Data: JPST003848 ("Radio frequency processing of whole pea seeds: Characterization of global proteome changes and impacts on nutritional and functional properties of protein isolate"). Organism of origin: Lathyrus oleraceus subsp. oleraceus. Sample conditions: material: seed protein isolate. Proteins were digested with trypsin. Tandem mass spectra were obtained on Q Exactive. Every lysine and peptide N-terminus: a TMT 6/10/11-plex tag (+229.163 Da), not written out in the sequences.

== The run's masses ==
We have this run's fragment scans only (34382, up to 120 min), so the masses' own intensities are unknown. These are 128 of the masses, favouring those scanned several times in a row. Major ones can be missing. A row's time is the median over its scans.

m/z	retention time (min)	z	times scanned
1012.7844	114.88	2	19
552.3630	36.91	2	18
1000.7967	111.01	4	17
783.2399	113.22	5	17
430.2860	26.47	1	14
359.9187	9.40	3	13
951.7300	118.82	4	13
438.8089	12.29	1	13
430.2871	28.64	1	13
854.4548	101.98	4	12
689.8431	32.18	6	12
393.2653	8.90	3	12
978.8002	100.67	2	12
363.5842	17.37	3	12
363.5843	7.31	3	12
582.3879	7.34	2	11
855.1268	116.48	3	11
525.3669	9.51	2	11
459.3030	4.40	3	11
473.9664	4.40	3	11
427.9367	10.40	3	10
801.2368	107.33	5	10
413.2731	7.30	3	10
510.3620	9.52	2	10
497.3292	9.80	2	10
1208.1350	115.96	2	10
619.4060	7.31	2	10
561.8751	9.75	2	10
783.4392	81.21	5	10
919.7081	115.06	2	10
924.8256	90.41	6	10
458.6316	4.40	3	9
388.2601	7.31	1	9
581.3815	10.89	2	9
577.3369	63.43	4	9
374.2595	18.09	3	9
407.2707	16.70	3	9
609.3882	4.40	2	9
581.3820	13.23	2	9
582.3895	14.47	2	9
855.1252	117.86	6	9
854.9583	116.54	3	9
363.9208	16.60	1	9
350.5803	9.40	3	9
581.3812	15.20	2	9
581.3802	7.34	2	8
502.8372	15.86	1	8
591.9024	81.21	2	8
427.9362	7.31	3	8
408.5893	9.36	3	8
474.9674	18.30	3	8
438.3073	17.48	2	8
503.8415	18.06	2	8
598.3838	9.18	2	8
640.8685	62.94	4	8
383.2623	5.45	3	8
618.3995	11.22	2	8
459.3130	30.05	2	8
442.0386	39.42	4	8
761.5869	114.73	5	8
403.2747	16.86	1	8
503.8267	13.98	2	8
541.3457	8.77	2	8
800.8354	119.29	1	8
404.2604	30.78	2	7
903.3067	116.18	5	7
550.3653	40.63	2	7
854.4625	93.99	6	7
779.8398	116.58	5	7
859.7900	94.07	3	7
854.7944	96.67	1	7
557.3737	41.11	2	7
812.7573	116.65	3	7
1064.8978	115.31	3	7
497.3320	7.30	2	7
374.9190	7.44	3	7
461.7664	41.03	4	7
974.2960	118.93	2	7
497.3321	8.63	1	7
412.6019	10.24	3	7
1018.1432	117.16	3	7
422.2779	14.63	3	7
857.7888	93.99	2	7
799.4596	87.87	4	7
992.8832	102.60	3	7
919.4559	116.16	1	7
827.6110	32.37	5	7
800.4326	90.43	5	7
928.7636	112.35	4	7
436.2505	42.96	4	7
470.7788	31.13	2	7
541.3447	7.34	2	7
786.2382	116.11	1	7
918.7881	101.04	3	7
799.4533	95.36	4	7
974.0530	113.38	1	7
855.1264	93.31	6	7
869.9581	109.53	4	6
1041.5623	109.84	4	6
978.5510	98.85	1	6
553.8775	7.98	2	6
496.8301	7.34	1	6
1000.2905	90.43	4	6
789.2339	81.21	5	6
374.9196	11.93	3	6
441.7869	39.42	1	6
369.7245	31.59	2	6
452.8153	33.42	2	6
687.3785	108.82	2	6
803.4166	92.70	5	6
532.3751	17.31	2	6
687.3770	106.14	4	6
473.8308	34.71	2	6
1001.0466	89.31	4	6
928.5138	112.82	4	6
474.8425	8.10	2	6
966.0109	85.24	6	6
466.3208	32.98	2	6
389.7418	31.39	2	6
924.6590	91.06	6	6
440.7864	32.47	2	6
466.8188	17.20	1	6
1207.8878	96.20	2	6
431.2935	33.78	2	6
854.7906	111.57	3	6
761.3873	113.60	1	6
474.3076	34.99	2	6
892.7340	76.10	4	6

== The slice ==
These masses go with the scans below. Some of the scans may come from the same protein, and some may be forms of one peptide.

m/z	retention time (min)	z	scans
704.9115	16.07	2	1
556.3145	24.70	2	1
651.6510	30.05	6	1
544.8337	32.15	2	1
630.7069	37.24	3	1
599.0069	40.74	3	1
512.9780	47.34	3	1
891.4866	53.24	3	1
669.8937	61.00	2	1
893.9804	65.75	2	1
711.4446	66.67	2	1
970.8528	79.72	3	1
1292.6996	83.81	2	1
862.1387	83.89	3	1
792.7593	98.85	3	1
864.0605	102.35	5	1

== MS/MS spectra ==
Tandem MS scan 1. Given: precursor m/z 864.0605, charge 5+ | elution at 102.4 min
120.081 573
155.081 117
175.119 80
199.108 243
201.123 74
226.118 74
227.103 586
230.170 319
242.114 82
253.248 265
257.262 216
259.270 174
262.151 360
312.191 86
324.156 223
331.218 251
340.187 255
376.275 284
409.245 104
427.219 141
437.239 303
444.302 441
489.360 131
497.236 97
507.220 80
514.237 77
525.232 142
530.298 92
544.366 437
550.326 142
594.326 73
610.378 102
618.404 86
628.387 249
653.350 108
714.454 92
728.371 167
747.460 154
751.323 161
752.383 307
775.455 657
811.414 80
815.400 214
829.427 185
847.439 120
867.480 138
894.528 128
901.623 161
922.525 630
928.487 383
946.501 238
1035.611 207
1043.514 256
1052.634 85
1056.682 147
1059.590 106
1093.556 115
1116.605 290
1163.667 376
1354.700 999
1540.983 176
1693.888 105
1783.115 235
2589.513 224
Ranking:
1) TIPSFFIQPPEILSDLAPGSGPEPEIPTIDLSTLHDSR (very likely)
Protein: Fe2OG dioxygenase domain-containing protein (KIW84_061262, A0A9D4W1Y6)
Peak identities:
120.081 573 Imm-F
155.081 117 internal PG
175.119 80 y1
199.108 243 internal PT
201.123 74 internal LS
226.118 74 internal QP
227.103 586 internal PE
230.170 319 intact tag
242.114 82 internal PGS
253.248 265 ?
257.262 216 ?
259.270 174 ?
262.151 360 y2
312.191 86 internal IPT
324.156 223 internal PPE
331.218 251 b1
340.187 255 internal PEI
376.275 284 ?
409.245 104 ?
427.219 141 internal PTID
437.239 303 internal PPEI
444.302 441 b2
489.360 131 ?
497.236 97 ?
507.220 80 ?
514.237 77 y4
525.232 142 internal PGSGPE
530.298 92 ?
544.366 437 ?
550.326 142 internal PPEIL
594.326 73 ?
610.378 102 b4-H2O
618.404 86 ?
628.387 249 b4
653.350 108 ?
714.454 92 ?
728.371 167 y6
747.460 154 a5
751.323 161 ?
752.383 307 ?
775.455 657 b5
811.414 80 ?
815.400 214 y7
829.427 185 ?
847.439 120 y15²⁺
867.480 138 ?
894.528 128 a6
901.623 161 ?
922.525 630 b6
928.487 383 y8
946.501 238 ?
1035.611 207 b7
1043.514 256 y9
1052.634 85 ?
1056.682 147 ?
1059.590 106 ?
1093.556 115 ?
1116.605 290 ?
1163.667 376 b8
1354.700 999 y12
1540.983 176 ?
1693.888 105 y15
1783.115 235 ?
2589.513 224 ?

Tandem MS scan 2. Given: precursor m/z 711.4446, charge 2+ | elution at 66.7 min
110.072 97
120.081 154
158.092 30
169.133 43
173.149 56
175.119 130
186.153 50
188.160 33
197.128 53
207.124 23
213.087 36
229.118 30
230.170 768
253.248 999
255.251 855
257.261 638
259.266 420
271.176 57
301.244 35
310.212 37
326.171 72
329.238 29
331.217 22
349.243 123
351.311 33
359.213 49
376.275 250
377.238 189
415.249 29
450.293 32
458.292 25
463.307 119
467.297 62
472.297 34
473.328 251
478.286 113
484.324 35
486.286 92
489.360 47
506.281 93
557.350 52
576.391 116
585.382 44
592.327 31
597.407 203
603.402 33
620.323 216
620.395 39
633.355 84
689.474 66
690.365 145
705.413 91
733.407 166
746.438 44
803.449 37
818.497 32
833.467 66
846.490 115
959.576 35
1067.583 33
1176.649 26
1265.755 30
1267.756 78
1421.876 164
Ranking:
1) FENLILSK (near certain)
Protein: Cytosol aminopeptidase domain-containing protein (KIW84_040262, A0A9D4X719)
Peak identities:
110.072 97 ?
120.081 154 Imm-F
158.092 30 ?
169.133 43 ?
173.149 56 ?
175.119 130 ?
186.153 50 ?
188.160 33 ?
197.128 53 ?
207.124 23 ?
213.087 36 ?
229.118 30 ?
230.170 768 intact tag
253.248 999 ?
255.251 855 ?
257.261 638 ?
259.266 420 ?
271.176 57 ?
301.244 35 ?
310.212 37 ?
326.171 72 ?
329.238 29 ?
331.217 22 ?
349.243 123 a1
351.311 33 ?
359.213 49 ?
376.275 250 y1
377.238 189 b1
415.249 29 ?
450.293 32 y6-NH3²⁺
458.292 25 ?
463.307 119 y2
467.297 62 ?
472.297 34 ?
473.328 251 ?
478.286 113 a2
484.324 35 ?
486.286 92 ?
489.360 47 ?
506.281 93 b2
557.350 52 ?
576.391 116 y3
585.382 44 ?
592.327 31 a3
597.407 203 ?
603.402 33 ?
620.323 216 b3
620.395 39 ?
633.355 84 ?
689.474 66 y4
690.365 145 ?
705.413 91 a4
733.407 166 b4
746.438 44 ?
803.449 37 ?
818.497 32 a5
833.467 66 ?
846.490 115 b5
959.576 35 b6
1067.583 33 ?
1176.649 26 ?
1265.755 30 ?
1267.756 78 ?
1421.876 164 precursor

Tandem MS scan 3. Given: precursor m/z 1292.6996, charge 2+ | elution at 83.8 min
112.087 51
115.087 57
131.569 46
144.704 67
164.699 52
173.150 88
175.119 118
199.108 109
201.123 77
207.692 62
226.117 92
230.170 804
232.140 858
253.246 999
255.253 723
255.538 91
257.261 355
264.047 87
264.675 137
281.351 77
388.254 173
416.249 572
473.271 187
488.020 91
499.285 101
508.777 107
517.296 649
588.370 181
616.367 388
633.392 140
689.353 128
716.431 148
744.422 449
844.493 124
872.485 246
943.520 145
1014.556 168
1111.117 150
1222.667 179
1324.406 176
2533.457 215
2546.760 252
Ranking:
1) WTVQQAAELSVAAPTIAASLDGR (very likely)
Protein: 6-phosphogluconate dehydrogenase, decarboxylating (KIW84_070766, A0A9D4VGJ8)
Peak identities:
112.087 51 Imm-R-NH3
115.087 57 ?
131.569 46 ?
144.704 67 ?
164.699 52 ?
173.150 88 ?
175.119 118 y1
199.108 109 internal PT
201.123 77 internal TV
207.692 62 ?
226.117 92 ?
230.170 804 intact tag
232.140 858 y2
253.246 999 ?
255.253 723 ?
255.538 91 ?
257.261 355 ?
264.047 87 ?
264.675 137 ?
281.351 77 ?
388.254 173 a1
416.249 572 b1
473.271 187 ?
488.020 91 ?
499.285 101 b2-H2O
508.777 107 ?
517.296 649 b2
588.370 181 a3
616.367 388 b3
633.392 140 ?
689.353 128 y7
716.431 148 a4
744.422 449 b4
844.493 124 a5
872.485 246 b5
943.520 145 b6
1014.556 168 b7
1111.117 150 ?
1222.667 179 ?
1324.406 176 ?
2533.457 215 ?
2546.760 252 ?

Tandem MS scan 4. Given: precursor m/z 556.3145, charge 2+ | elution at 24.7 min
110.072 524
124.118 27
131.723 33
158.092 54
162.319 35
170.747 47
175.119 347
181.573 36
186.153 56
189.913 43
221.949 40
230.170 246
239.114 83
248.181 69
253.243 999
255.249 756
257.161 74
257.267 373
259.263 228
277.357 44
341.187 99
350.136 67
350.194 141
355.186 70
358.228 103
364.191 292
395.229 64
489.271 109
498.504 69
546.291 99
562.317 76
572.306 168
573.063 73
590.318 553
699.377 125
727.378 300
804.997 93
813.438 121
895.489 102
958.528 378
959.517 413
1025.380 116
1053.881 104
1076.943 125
Ranking: unassigned

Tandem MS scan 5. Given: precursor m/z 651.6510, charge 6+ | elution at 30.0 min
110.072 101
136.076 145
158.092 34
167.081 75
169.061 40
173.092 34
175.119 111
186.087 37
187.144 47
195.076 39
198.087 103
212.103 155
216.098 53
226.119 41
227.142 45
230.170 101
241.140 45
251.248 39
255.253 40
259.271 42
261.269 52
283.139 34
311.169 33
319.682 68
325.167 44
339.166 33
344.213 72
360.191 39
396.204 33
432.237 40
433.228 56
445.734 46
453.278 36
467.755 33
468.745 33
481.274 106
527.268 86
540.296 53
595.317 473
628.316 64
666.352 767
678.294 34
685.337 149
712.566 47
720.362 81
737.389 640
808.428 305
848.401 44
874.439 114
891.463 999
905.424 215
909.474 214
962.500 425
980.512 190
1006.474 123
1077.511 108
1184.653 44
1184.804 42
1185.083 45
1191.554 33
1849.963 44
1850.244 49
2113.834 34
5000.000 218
Ranking:
1) NHNAAATAVNTLGQGQNHTTGTGGNPNATGYGTGGTHR (very likely)
Protein: Seed albumin protein of a late embryogenesis abundant group 1 (SCA, A0A8J9XGW9)
Peak identities:
110.072 101 Imm-H
136.076 145 Imm-Y
158.092 34 y1-NH3
167.081 75 ?
169.061 40 ?
173.092 34 internal AT
175.119 111 y1
186.087 37 internal NA
187.144 47 ?
195.076 39 ?
198.087 103 internal NT-H2O
212.103 155 internal NP
216.098 53 internal NT
226.119 41 ?
227.142 45 ?
230.170 101 intact tag
241.140 45 b2²⁺
251.248 39 ?
255.253 40 ?
259.271 42 ?
261.269 52 ?
283.139 34 internal PNA
311.169 33 ?
319.682 68 ?
325.167 44 b4-NH3²⁺
339.166 33 ?
344.213 72 b1
360.191 39 b5-H2O²⁺
396.204 33 y3-NH3
432.237 40 ?
433.228 56 ?
445.734 46 ?
453.278 36 a2
467.755 33 ?
468.745 33 ?
481.274 106 b2
527.268 86 y5
540.296 53 b9²⁺
595.317 473 b3
628.316 64 y6
666.352 767 b4
678.294 34 ?
685.337 149 y7
712.566 47 ?
720.362 81 b5-NH3
737.389 640 b5
808.428 305 b6
848.401 44 y8
874.439 114 ?
891.463 999 b7-H2O
905.424 215 y9
909.474 214 b7
962.500 425 b8-H2O
980.512 190 b8
1006.474 123 y10
1077.511 108 y11
1184.653 44 ?
1184.804 42 ?
1185.083 45 ?
1191.554 33 y12
1849.963 44 ?
1850.244 49 ?
2113.834 34 ?
5000.000 218 ?

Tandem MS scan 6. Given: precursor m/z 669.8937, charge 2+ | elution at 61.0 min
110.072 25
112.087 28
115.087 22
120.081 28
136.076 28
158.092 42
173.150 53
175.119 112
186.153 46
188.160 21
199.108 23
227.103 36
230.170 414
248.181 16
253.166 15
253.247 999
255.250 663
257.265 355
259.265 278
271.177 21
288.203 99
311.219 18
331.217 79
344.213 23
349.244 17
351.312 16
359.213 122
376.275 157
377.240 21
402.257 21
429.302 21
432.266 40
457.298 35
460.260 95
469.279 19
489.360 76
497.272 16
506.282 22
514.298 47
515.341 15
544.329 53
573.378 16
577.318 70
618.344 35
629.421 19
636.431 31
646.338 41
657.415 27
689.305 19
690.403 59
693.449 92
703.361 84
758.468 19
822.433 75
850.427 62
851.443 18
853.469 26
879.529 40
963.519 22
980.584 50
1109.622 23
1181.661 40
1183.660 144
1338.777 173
Ranking:
1) ETWGFLK (near certain)
Protein: Protein transport protein Sec31B (KIW84_075147, A0A9D4ZXQ5)
Peak identities:
110.072 25 ?
112.087 28 ?
115.087 22 ?
120.081 28 Imm-F
136.076 28 ?
158.092 42 ?
173.150 53 ?
175.119 112 ?
186.153 46 ?
188.160 21 ?
199.108 23 ?
227.103 36 ?
230.170 414 intact tag
248.181 16 ?
253.166 15 ?
253.247 999 ?
255.250 663 ?
257.265 355 ?
259.265 278 ?
271.177 21 ?
288.203 99 ?
311.219 18 ?
331.217 79 a1
344.213 23 ?
349.244 17 ?
351.312 16 ?
359.213 122 b1
376.275 157 y1
377.240 21 ?
402.257 21 ?
429.302 21 ?
432.266 40 a2
457.298 35 ?
460.260 95 b2
469.279 19 ?
489.360 76 y2
497.272 16 ?
506.282 22 ?
514.298 47 ?
515.341 15 ?
544.329 53 ?
573.378 16 ?
577.318 70 ?
618.344 35 a3
629.421 19 ?
636.431 31 y3
646.338 41 b3
657.415 27 ?
689.305 19 ?
690.403 59 ?
693.449 92 y4
703.361 84 b4
758.468 19 ?
822.433 75 a5
850.427 62 b5
851.443 18 ?
853.469 26 ?
879.529 40 y5
963.519 22 b6
980.584 50 y6
1109.622 23 ?
1181.661 40 ?
1183.660 144 ?
1338.777 173 precursor

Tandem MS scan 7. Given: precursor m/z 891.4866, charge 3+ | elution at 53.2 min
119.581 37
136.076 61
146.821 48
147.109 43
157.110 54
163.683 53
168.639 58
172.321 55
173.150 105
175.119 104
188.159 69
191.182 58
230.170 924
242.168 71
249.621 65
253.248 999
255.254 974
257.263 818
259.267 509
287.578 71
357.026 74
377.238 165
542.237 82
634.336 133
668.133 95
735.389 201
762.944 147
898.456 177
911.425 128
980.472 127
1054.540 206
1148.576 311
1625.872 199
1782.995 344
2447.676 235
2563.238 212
Ranking:
1) FQETYVGIKPAPTAAQYSSR (very likely)
Protein: Tripeptidyl-peptidase II (KIW84_033473, A0A9D4XXQ8)
Peak identities:
119.581 37 ?
136.076 61 Imm-Y
146.821 48 ?
147.109 43 ?
157.110 54 y1-H2O
163.683 53 ?
168.639 58 ?
172.321 55 ?
173.150 105 ?
175.119 104 y1
188.159 69 ?
191.182 58 ?
230.170 924 intact tag
242.168 71 ?
249.621 65 ?
253.248 999 ?
255.254 974 ?
257.263 818 ?
259.267 509 ?
287.578 71 ?
357.026 74 ?
377.238 165 b1
542.237 82 ?
634.336 133 b3
668.133 95 ?
735.389 201 b4
762.944 147 b9²⁺
898.456 177 b5
911.425 128 ?
980.472 127 y9
1054.540 206 b7
1148.576 311 y11
1625.872 199 ?
1782.995 344 ?
2447.676 235 ?
2563.238 212 ?

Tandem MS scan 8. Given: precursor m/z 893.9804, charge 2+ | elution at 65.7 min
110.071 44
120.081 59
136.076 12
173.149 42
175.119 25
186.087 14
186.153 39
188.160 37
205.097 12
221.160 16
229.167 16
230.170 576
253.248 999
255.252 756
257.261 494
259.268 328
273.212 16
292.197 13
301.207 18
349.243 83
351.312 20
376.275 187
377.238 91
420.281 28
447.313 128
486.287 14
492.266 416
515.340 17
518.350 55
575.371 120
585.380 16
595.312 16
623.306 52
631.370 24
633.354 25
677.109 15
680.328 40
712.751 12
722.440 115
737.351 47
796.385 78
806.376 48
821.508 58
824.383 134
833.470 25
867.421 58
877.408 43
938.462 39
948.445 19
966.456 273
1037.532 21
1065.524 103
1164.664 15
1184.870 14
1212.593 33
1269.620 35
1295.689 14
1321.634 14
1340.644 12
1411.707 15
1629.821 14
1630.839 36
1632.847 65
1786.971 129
Ranking:
1) FDMGGSAAVFGAAK (near certain)
Protein: Cytosol aminopeptidase domain-containing protein (KIW84_040262, A0A9D4X719)
Peak identities:
110.071 44 ?
120.081 59 Imm-F
136.076 12 ?
173.149 42 ?
175.119 25 ?
186.087 14 ?
186.153 39 ?
188.160 37 ?
205.097 12 ?
221.160 16 ?
229.167 16 ?
230.170 576 intact tag
253.248 999 ?
255.252 756 ?
257.261 494 ?
259.268 328 ?
273.212 16 ?
292.197 13 ?
301.207 18 ?
349.243 83 a1
351.312 20 ?
376.275 187 y1
377.238 91 b1
420.281 28 ?
447.313 128 y2
486.287 14 ?
492.266 416 b2
515.340 17 ?
518.350 55 y3
575.371 120 y4
585.380 16 ?
595.312 16 a3
623.306 52 b3
631.370 24 ?
633.354 25 ?
677.109 15 ?
680.328 40 b4
712.751 12 ?
722.440 115 y5
737.351 47 b5
796.385 78 a6
806.376 48 b6-H2O
821.508 58 y6
824.383 134 b6
833.470 25 ?
867.421 58 ?
877.408 43 b7-H2O
938.462 39 a8
948.445 19 b8-H2O
966.456 273 b8
1037.532 21 a9
1065.524 103 b9
1164.664 15 y11
1184.870 14 ?
1212.593 33 b10
1269.620 35 b11
1295.689 14 y12
1321.634 14 ?
1340.644 12 b12
1411.707 15 ?
1629.821 14 ?
1630.839 36 ?
1632.847 65 ?
1786.971 129 ?

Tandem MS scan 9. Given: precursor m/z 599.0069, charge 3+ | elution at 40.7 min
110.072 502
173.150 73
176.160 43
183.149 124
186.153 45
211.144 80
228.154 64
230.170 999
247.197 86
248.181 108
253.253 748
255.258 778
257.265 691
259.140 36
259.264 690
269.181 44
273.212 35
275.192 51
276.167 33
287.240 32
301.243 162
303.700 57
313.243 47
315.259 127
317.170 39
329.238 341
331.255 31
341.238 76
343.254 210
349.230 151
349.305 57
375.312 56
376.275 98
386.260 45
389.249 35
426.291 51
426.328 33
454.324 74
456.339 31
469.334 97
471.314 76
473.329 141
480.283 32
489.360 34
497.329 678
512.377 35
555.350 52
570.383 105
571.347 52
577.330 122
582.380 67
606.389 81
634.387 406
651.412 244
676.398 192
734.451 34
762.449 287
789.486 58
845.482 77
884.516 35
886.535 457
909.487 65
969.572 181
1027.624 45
Ranking:
1) VPAHQM[+15.9949]PIVSTLTR (near certain)
Protein: Protein transport protein Sec31B (KIW84_075147, A0A9D4ZXQ5)
Peak identities:
110.072 502 Imm-H
173.150 73 ?
176.160 43 ?
183.149 124 ?
186.153 45 ?
211.144 80 ?
228.154 64 ?
230.170 999 intact tag
247.197 86 ?
248.181 108 ?
253.253 748 ?
255.258 778 ?
257.265 691 ?
259.140 36 y2-NH3
259.264 690 ?
269.181 44 ?
273.212 35 ?
275.192 51 ?
276.167 33 y2
287.240 32 ?
301.243 162 a1
303.700 57 ?
313.243 47 ?
315.259 127 ?
317.170 39 ?
329.238 341 b1
331.255 31 ?
341.238 76 ?
343.254 210 ?
349.230 151 ?
349.305 57 ?
375.312 56 ?
376.275 98 ?
386.260 45 ?
389.249 35 y3
426.291 51 b2
426.328 33 ?
454.324 74 ?
456.339 31 ?
469.334 97 a3
471.314 76 ?
473.329 141 ?
480.283 32 ?
489.360 34 ?
497.329 678 b3
512.377 35 ?
555.350 52 ?
570.383 105 ?
571.347 52 ?
577.330 122 y5
582.380 67 ?
606.389 81 a4
634.387 406 b4
651.412 244 ?
676.398 192 y6
734.451 34 a5
762.449 287 b5
789.486 58 y7
845.482 77 b6-CH4SO
884.516 35 ?
886.535 457 y8
909.487 65 b6
969.572 181 y9-CH4SO
1027.624 45 ?

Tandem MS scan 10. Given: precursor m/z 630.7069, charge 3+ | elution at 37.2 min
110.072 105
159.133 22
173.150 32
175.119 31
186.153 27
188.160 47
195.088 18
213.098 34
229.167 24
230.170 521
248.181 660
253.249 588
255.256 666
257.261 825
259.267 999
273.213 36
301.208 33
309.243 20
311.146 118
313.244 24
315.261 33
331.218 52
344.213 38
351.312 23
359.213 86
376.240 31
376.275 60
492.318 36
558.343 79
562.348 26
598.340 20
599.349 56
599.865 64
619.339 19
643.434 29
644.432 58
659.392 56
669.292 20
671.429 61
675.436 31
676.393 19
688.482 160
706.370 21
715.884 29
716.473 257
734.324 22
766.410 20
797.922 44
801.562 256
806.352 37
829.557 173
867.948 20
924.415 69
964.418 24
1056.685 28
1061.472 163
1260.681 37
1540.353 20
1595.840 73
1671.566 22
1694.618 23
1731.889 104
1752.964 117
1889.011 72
Ranking:
1) NFQSPAKPADK (likely)
Protein: LIM domain-containing protein WLIM2b (KIW84_053707, A0A9D4WTG1), if the peptide is right
Peak identities:
110.072 105 ?
159.133 22 ?
173.150 32 ?
175.119 31 ?
186.153 27 ?
188.160 47 ?
195.088 18 ?
213.098 34 ?
229.167 24 ?
230.170 521 intact tag
248.181 660 ?
253.249 588 ?
255.256 666 ?
257.261 825 ?
259.267 999 ?
273.213 36 ?
301.208 33 ?
309.243 20 ?
311.146 118 ?
313.244 24 ?
315.261 33 ?
331.218 52 ?
344.213 38 b1
351.312 23 ?
359.213 86 ?
376.240 31 ?
376.275 60 y1
492.318 36 ?
558.343 79 ?
562.348 26 ?
598.340 20 ?
599.349 56 ?
599.865 64 ?
619.339 19 b3
643.434 29 ?
644.432 58 ?
659.392 56 y4
669.292 20 ?
671.429 61 ?
675.436 31 ?
676.393 19 ?
688.482 160 ?
706.370 21 b4
715.884 29 ?
716.473 257 ?
734.324 22 ?
766.410 20 ?
797.922 44 ?
801.562 256 ?
806.352 37 ?
829.557 173 ?
867.948 20 ?
924.415 69 ?
964.418 24 ?
1056.685 28 ?
1061.472 163 ?
1260.681 37 ?
1540.353 20 ?
1595.840 73 ?
1671.566 22 ?
1694.618 23 ?
1731.889 104 ?
1752.964 117 ?
1889.011 72 ?

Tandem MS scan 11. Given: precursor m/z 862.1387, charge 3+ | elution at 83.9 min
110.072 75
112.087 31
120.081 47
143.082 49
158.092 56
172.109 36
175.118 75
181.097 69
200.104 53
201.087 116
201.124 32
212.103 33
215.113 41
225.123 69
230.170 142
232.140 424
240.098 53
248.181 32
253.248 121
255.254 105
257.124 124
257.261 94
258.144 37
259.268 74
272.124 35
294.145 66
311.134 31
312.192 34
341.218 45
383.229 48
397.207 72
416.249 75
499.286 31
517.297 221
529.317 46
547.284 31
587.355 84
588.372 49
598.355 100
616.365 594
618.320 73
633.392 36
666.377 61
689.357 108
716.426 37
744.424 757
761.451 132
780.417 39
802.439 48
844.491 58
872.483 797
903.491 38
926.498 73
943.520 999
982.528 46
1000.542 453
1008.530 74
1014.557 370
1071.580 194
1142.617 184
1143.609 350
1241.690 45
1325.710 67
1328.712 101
The same neutral mass as scan 3, in a different charge state and at about the same time. Recurring here: that scan's b3, b4, b5, b6, b7, y1, y2 and y7.
Ranking:
1) WTVQQAAELSVAAPTIAASLDGR (near certain)
Protein: 6-phosphogluconate dehydrogenase, decarboxylating (KIW84_070766, A0A9D4VGJ8)
Peak identities:
110.072 75 ?
112.087 31 Imm-R-NH3
120.081 47 ?
143.082 49 internal AA
158.092 56 y1-NH3
172.109 36 internal QA-CO
175.118 75 y1
181.097 69 ?
200.104 53 internal QA
201.087 116 internal AE
201.124 32 internal TV
212.103 33 ?
215.113 41 y2-NH3
225.123 69 ?
230.170 142 intact tag
232.140 424 y2
240.098 53 ?
248.181 32 ?
253.248 121 ?
255.254 105 ?
257.124 124 internal QQ
257.261 94 ?
258.144 37 internal SVA
259.268 74 ?
272.124 35 internal AAE
294.145 66 ?
311.134 31 ?
312.192 34 internal PTI
341.218 45 ?
383.229 48 internal APTI
397.207 72 ?
416.249 75 b1
499.286 31 b2-H2O
517.297 221 b2
529.317 46 ?
547.284 31 y5
587.355 84 ?
588.372 49 a3
598.355 100 b3-H2O
616.365 594 b3
618.320 73 y6
633.392 36 ?
666.377 61 ?
689.357 108 y7
716.426 37 a4
744.424 757 b4
761.451 132 ?
780.417 39 ?
802.439 48 y8
844.491 58 a5
872.483 797 b5
903.491 38 y9
926.498 73 b6-NH3
943.520 999 b6
982.528 46 y10-H2O
1000.542 453 y10
1008.530 74 ?
1014.557 370 b7
1071.580 194 y11
1142.617 184 y12
1143.609 350 b8
1241.690 45 y13
1325.710 67 b10-H2O
1328.712 101 y14

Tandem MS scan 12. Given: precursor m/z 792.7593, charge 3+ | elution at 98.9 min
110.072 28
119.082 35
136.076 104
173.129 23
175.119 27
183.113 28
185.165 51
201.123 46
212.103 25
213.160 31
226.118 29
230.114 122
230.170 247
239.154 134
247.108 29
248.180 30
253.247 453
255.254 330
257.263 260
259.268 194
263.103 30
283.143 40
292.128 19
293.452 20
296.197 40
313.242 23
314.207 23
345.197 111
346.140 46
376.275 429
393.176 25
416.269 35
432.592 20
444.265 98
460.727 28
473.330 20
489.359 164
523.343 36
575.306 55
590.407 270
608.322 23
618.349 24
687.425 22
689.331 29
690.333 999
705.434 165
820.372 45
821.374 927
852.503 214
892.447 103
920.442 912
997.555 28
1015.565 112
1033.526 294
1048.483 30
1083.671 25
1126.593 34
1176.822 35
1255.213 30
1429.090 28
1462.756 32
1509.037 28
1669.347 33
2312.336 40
Ranking:
1) DVMDMVLVTQYFDTLK (near certain)
Protein: Hypersensitive-induced response protein-like protein 2 (KIW84_011944, A0A9D5BG83)
Peak identities:
110.072 28 ?
119.082 35 ?
136.076 104 Imm-Y
173.129 23 internal VT-CO
175.119 27 ?
183.113 28 internal VT-H2O
185.165 51 internal VL-CO
201.123 46 internal VT
212.103 25 internal TQ-H2O
213.160 31 internal VL
226.118 29 ?
230.114 122 internal TQ
230.170 247 intact tag
239.154 134 ?
247.108 29 ?
248.180 30 ?
253.247 453 ?
255.254 330 ?
257.263 260 ?
259.268 194 ?
263.103 30 internal FD
283.143 40 ?
292.128 19 internal QY
293.452 20 ?
296.197 40 internal LVT-H2O
313.242 23 ?
314.207 23 internal LVT
345.197 111 b1
346.140 46 internal VMD
376.275 429 y1
393.176 25 internal TQY
416.269 35 a2
432.592 20 ?
444.265 98 b2
460.727 28 ?
473.330 20 ?
489.359 164 y2
523.343 36 ?
575.306 55 b3
590.407 270 y3
608.322 23 ?
618.349 24 ?
687.425 22 y4-H2O
689.331 29 ?
690.333 999 b4
705.434 165 y4
820.372 45 ?
821.374 927 b5
852.503 214 y5
892.447 103 a6
920.442 912 b6
997.555 28 y6-H2O
1015.565 112 y6
1033.526 294 b7
1048.483 30 ?
1083.671 25 ?
1126.593 34 y7-NH3
1176.822 35 ?
1255.213 30 ?
1429.090 28 ?
1462.756 32 ?
1509.037 28 ?
1669.347 33 ?
2312.336 40 ?

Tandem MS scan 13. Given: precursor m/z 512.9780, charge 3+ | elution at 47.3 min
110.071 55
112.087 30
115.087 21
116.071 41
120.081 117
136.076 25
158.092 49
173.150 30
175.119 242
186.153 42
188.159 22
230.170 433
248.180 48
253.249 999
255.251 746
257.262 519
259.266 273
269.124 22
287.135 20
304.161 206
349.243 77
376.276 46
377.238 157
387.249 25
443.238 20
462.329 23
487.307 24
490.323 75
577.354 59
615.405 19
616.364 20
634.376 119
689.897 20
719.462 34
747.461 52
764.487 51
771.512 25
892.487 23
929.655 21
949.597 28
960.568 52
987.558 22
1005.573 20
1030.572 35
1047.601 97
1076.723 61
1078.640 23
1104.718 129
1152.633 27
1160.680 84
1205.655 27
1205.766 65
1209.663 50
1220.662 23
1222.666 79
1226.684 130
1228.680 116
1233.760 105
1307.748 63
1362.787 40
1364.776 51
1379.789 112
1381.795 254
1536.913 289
Ranking:
1) FLSGLKEER (near certain)
Protein: 6-phosphogluconate dehydrogenase, decarboxylating (KIW84_070766, A0A9D4VGJ8)
Peak identities:
110.071 55 ?
112.087 30 Imm-R-NH3
115.087 21 ?
116.071 41 ?
120.081 117 Imm-F
136.076 25 ?
158.092 49 y1-NH3
173.150 30 ?
175.119 242 y1
186.153 42 ?
188.159 22 ?
230.170 433 intact tag
248.180 48 ?
253.249 999 ?
255.251 746 ?
257.262 519 ?
259.266 273 ?
269.124 22 ?
287.135 20 y2-NH3
304.161 206 y2
349.243 77 a1
376.276 46 ?
377.238 157 b1
387.249 25 ?
443.238 20 ?
462.329 23 a2
487.307 24 ?
490.323 75 b2
577.354 59 b3
615.405 19 internal SGLK
616.364 20 b4-H2O
634.376 119 b4
689.897 20 ?
719.462 34 a5
747.461 52 b5
764.487 51 ?
771.512 25 ?
892.487 23 ?
929.655 21 ?
949.597 28 ?
960.568 52 y6
987.558 22 ?
1005.573 20 ?
1030.572 35 y7-NH3
1047.601 97 y7
1076.723 61 a6
1078.640 23 ?
1104.718 129 b6
1152.633 27 ?
1160.680 84 y8
1205.655 27 ?
1205.766 65 a7
1209.663 50 ?
1220.662 23 ?
1222.666 79 ?
1226.684 130 ?
1228.680 116 ?
1233.760 105 b7
1307.748 63 ?
1362.787 40 ?
1364.776 51 ?
1379.789 112 ?
1381.795 254 ?
1536.913 289 precursor

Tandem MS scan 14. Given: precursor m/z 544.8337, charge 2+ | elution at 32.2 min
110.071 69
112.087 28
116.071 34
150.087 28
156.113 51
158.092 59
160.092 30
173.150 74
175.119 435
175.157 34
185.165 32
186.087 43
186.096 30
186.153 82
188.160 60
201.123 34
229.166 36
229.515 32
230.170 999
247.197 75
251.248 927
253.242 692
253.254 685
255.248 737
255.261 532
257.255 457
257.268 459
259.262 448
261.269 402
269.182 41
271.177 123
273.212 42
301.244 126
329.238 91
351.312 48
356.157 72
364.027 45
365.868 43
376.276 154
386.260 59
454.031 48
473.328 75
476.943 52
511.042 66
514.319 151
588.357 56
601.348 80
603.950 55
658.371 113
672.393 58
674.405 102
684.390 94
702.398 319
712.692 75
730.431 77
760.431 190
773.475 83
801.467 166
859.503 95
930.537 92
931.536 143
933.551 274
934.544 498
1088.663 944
Ranking:
1) VGQSTVLR (near certain)
Protein: Cytosol aminopeptidase domain-containing protein (KIW84_040262, A0A9D4X719)
Peak identities:
110.071 69 ?
112.087 28 Imm-R-NH3
116.071 34 ?
150.087 28 ?
156.113 51 ?
158.092 59 y1-NH3
160.092 30 ?
173.150 74 ?
175.119 435 y1
175.157 34 ?
185.165 32 ?
186.087 43 ?
186.096 30 ?
186.153 82 ?
188.160 60 ?
201.123 34 ?
229.166 36 ?
229.515 32 ?
230.170 999 intact tag
247.197 75 ?
251.248 927 ?
253.242 692 ?
253.254 685 ?
255.248 737 ?
255.261 532 ?
257.255 457 ?
257.268 459 ?
259.262 448 ?
261.269 402 ?
269.182 41 ?
271.177 123 y2-NH3
273.212 42 ?
301.244 126 a1
329.238 91 b1
351.312 48 ?
356.157 72 ?
364.027 45 ?
365.868 43 ?
376.276 154 ?
386.260 59 b2
454.031 48 ?
473.328 75 ?
476.943 52 ?
511.042 66 ?
514.319 151 b3
588.357 56 ?
601.348 80 b4
603.950 55 ?
658.371 113 ?
672.393 58 ?
674.405 102 a5
684.390 94 b5-H2O
702.398 319 b5
712.692 75 ?
730.431 77 ?
760.431 190 y7
773.475 83 a6
801.467 166 b6
859.503 95 ?
930.537 92 ?
931.536 143 ?
933.551 274 ?
934.544 498 ?
1088.663 944 precursor

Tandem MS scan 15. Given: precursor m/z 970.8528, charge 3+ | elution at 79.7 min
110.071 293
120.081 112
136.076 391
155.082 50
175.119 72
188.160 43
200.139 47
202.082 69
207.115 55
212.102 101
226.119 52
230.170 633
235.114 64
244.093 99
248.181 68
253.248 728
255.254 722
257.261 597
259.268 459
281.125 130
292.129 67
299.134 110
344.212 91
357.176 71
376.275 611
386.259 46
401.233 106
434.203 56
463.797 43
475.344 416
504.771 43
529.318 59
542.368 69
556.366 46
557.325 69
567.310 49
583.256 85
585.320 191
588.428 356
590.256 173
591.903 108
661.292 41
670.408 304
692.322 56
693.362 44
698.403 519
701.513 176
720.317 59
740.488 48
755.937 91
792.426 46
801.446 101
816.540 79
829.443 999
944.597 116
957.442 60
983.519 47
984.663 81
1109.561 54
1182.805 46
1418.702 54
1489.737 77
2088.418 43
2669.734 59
Ranking:
1) NGPSLMPGGSYQAYSNIQDILVK (near certain)
Protein: 6-phosphogluconate dehydrogenase, decarboxylating (KIW84_070766, A0A9D4VGJ8)
Peak identities:
110.071 293 ?
120.081 112 ?
136.076 391 Imm-Y
155.082 50 internal GP
175.119 72 ?
188.160 43 ?
200.139 47 ?
202.082 69 internal SN
207.115 55 ?
212.102 101 internal PGG
226.119 52 ?
230.170 633 intact tag
235.114 64 ?
244.093 99 internal QD
248.181 68 ?
253.248 728 ?
255.254 722 ?
257.261 597 ?
259.268 459 ?
281.125 130 ?
292.129 67 internal YQ
299.134 110 internal PGGS
344.212 91 b1
357.176 71 internal IQD
376.275 611 y1
386.259 46 ?
401.233 106 b2
434.203 56 ?
463.797 43 y6-H2O²⁺
475.344 416 y2
504.771 43 ?
529.318 59 ?
542.368 69 ?
556.366 46 ?
557.325 69 a4
567.310 49 b4-H2O
583.256 85 ?
585.320 191 b4
588.428 356 y3
590.256 173 internal PGGSYQ
591.903 108 ?
661.292 41 ?
670.408 304 a5
692.322 56 ?
693.362 44 ?
698.403 519 b5
701.513 176 y4
720.317 59 ?
740.488 48 ?
755.937 91 ?
792.426 46 ?
801.446 101 a6
816.540 79 y5
829.443 999 b6
944.597 116 y6
957.442 60 ?
983.519 47 b8
984.663 81 ?
1109.561 54 b10-H2O
1182.805 46 ?
1418.702 54 b12
1489.737 77 b13
2088.418 43 ?
2669.734 59 ?

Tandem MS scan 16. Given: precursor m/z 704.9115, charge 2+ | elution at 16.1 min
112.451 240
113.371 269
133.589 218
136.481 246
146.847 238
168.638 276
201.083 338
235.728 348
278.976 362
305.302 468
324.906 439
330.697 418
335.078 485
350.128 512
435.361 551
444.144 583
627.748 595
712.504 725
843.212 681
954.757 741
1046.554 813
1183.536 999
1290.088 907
Ranking: unknown

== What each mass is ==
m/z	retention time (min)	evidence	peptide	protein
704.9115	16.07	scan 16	not assigned	-
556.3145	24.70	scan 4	not assigned	-
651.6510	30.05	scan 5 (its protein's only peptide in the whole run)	NHNAAATAVNTLGQGQNHTTGTGGNPNATGYGTGGTHR	SCA (rests on one peptide)
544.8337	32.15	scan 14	VGQSTVLR	Cytosol aminopeptidase domain-containing protein (A0A9D4X719)
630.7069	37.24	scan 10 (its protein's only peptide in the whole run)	NFQSPAKPADK (uncertain)	LIM domain-containing protein WLIM2b (A0A9D4WTG1), if the peptide is right (rests on one peptide)
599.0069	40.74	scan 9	VPAHQM[+15.9949]PIVSTLTR	Protein transport protein Sec31B (A0A9D4ZXQ5)
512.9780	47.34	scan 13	FLSGLKEER	6-phosphogluconate dehydrogenase, decarboxylating (A0A9D4VGJ8)
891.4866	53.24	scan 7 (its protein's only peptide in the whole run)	FQETYVGIKPAPTAAQYSSR	Tripeptidyl-peptidase II (A0A9D4XXQ8) (rests on one peptide)
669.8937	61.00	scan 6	ETWGFLK	Protein transport protein Sec31B (A0A9D4ZXQ5)
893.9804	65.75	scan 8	FDMGGSAAVFGAAK	Cytosol aminopeptidase domain-containing protein (A0A9D4X719)
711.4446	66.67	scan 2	FENLILSK	Cytosol aminopeptidase domain-containing protein (A0A9D4X719)
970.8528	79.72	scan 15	NGPSLMPGGSYQAYSNIQDILVK	6-phosphogluconate dehydrogenase, decarboxylating (A0A9D4VGJ8)
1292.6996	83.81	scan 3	WTVQQAAELSVAAPTIAASLDGR	6-phosphogluconate dehydrogenase, decarboxylating (A0A9D4VGJ8)
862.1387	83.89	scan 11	WTVQQAAELSVAAPTIAASLDGR	6-phosphogluconate dehydrogenase, decarboxylating (A0A9D4VGJ8)
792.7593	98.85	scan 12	DVMDMVLVTQYFDTLK	Hypersensitive-induced response protein-like protein 2 (A0A9D5BG83)
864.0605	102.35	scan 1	TIPSFFIQPPEILSDLAPGSGPEPEIPTIDLSTLHDSR	Fe2OG dioxygenase domain-containing protein (A0A9D4W1Y6)

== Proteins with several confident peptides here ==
- Scans 2, 8 and 14: 3 peptides of Cytosol aminopeptidase domain-containing protein (KIW84_040262, A0A9D4X719). These scans cover residues 105-112, 134-141 and 367-380 of its 574 residues.
- Scans 3, 11, 13 and 15: 3 peptides of 6-phosphogluconate dehydrogenase, decarboxylating (KIW84_070766, A0A9D4VGJ8). These scans cover residues 142-164 and 271-302 of its 492 residues.
- Scans 6 and 9: 2 peptides of Protein transport protein Sec31B (KIW84_075147, A0A9D4ZXQ5). These scans cover residues 436-442 and 1008-1021 of its 1120 residues.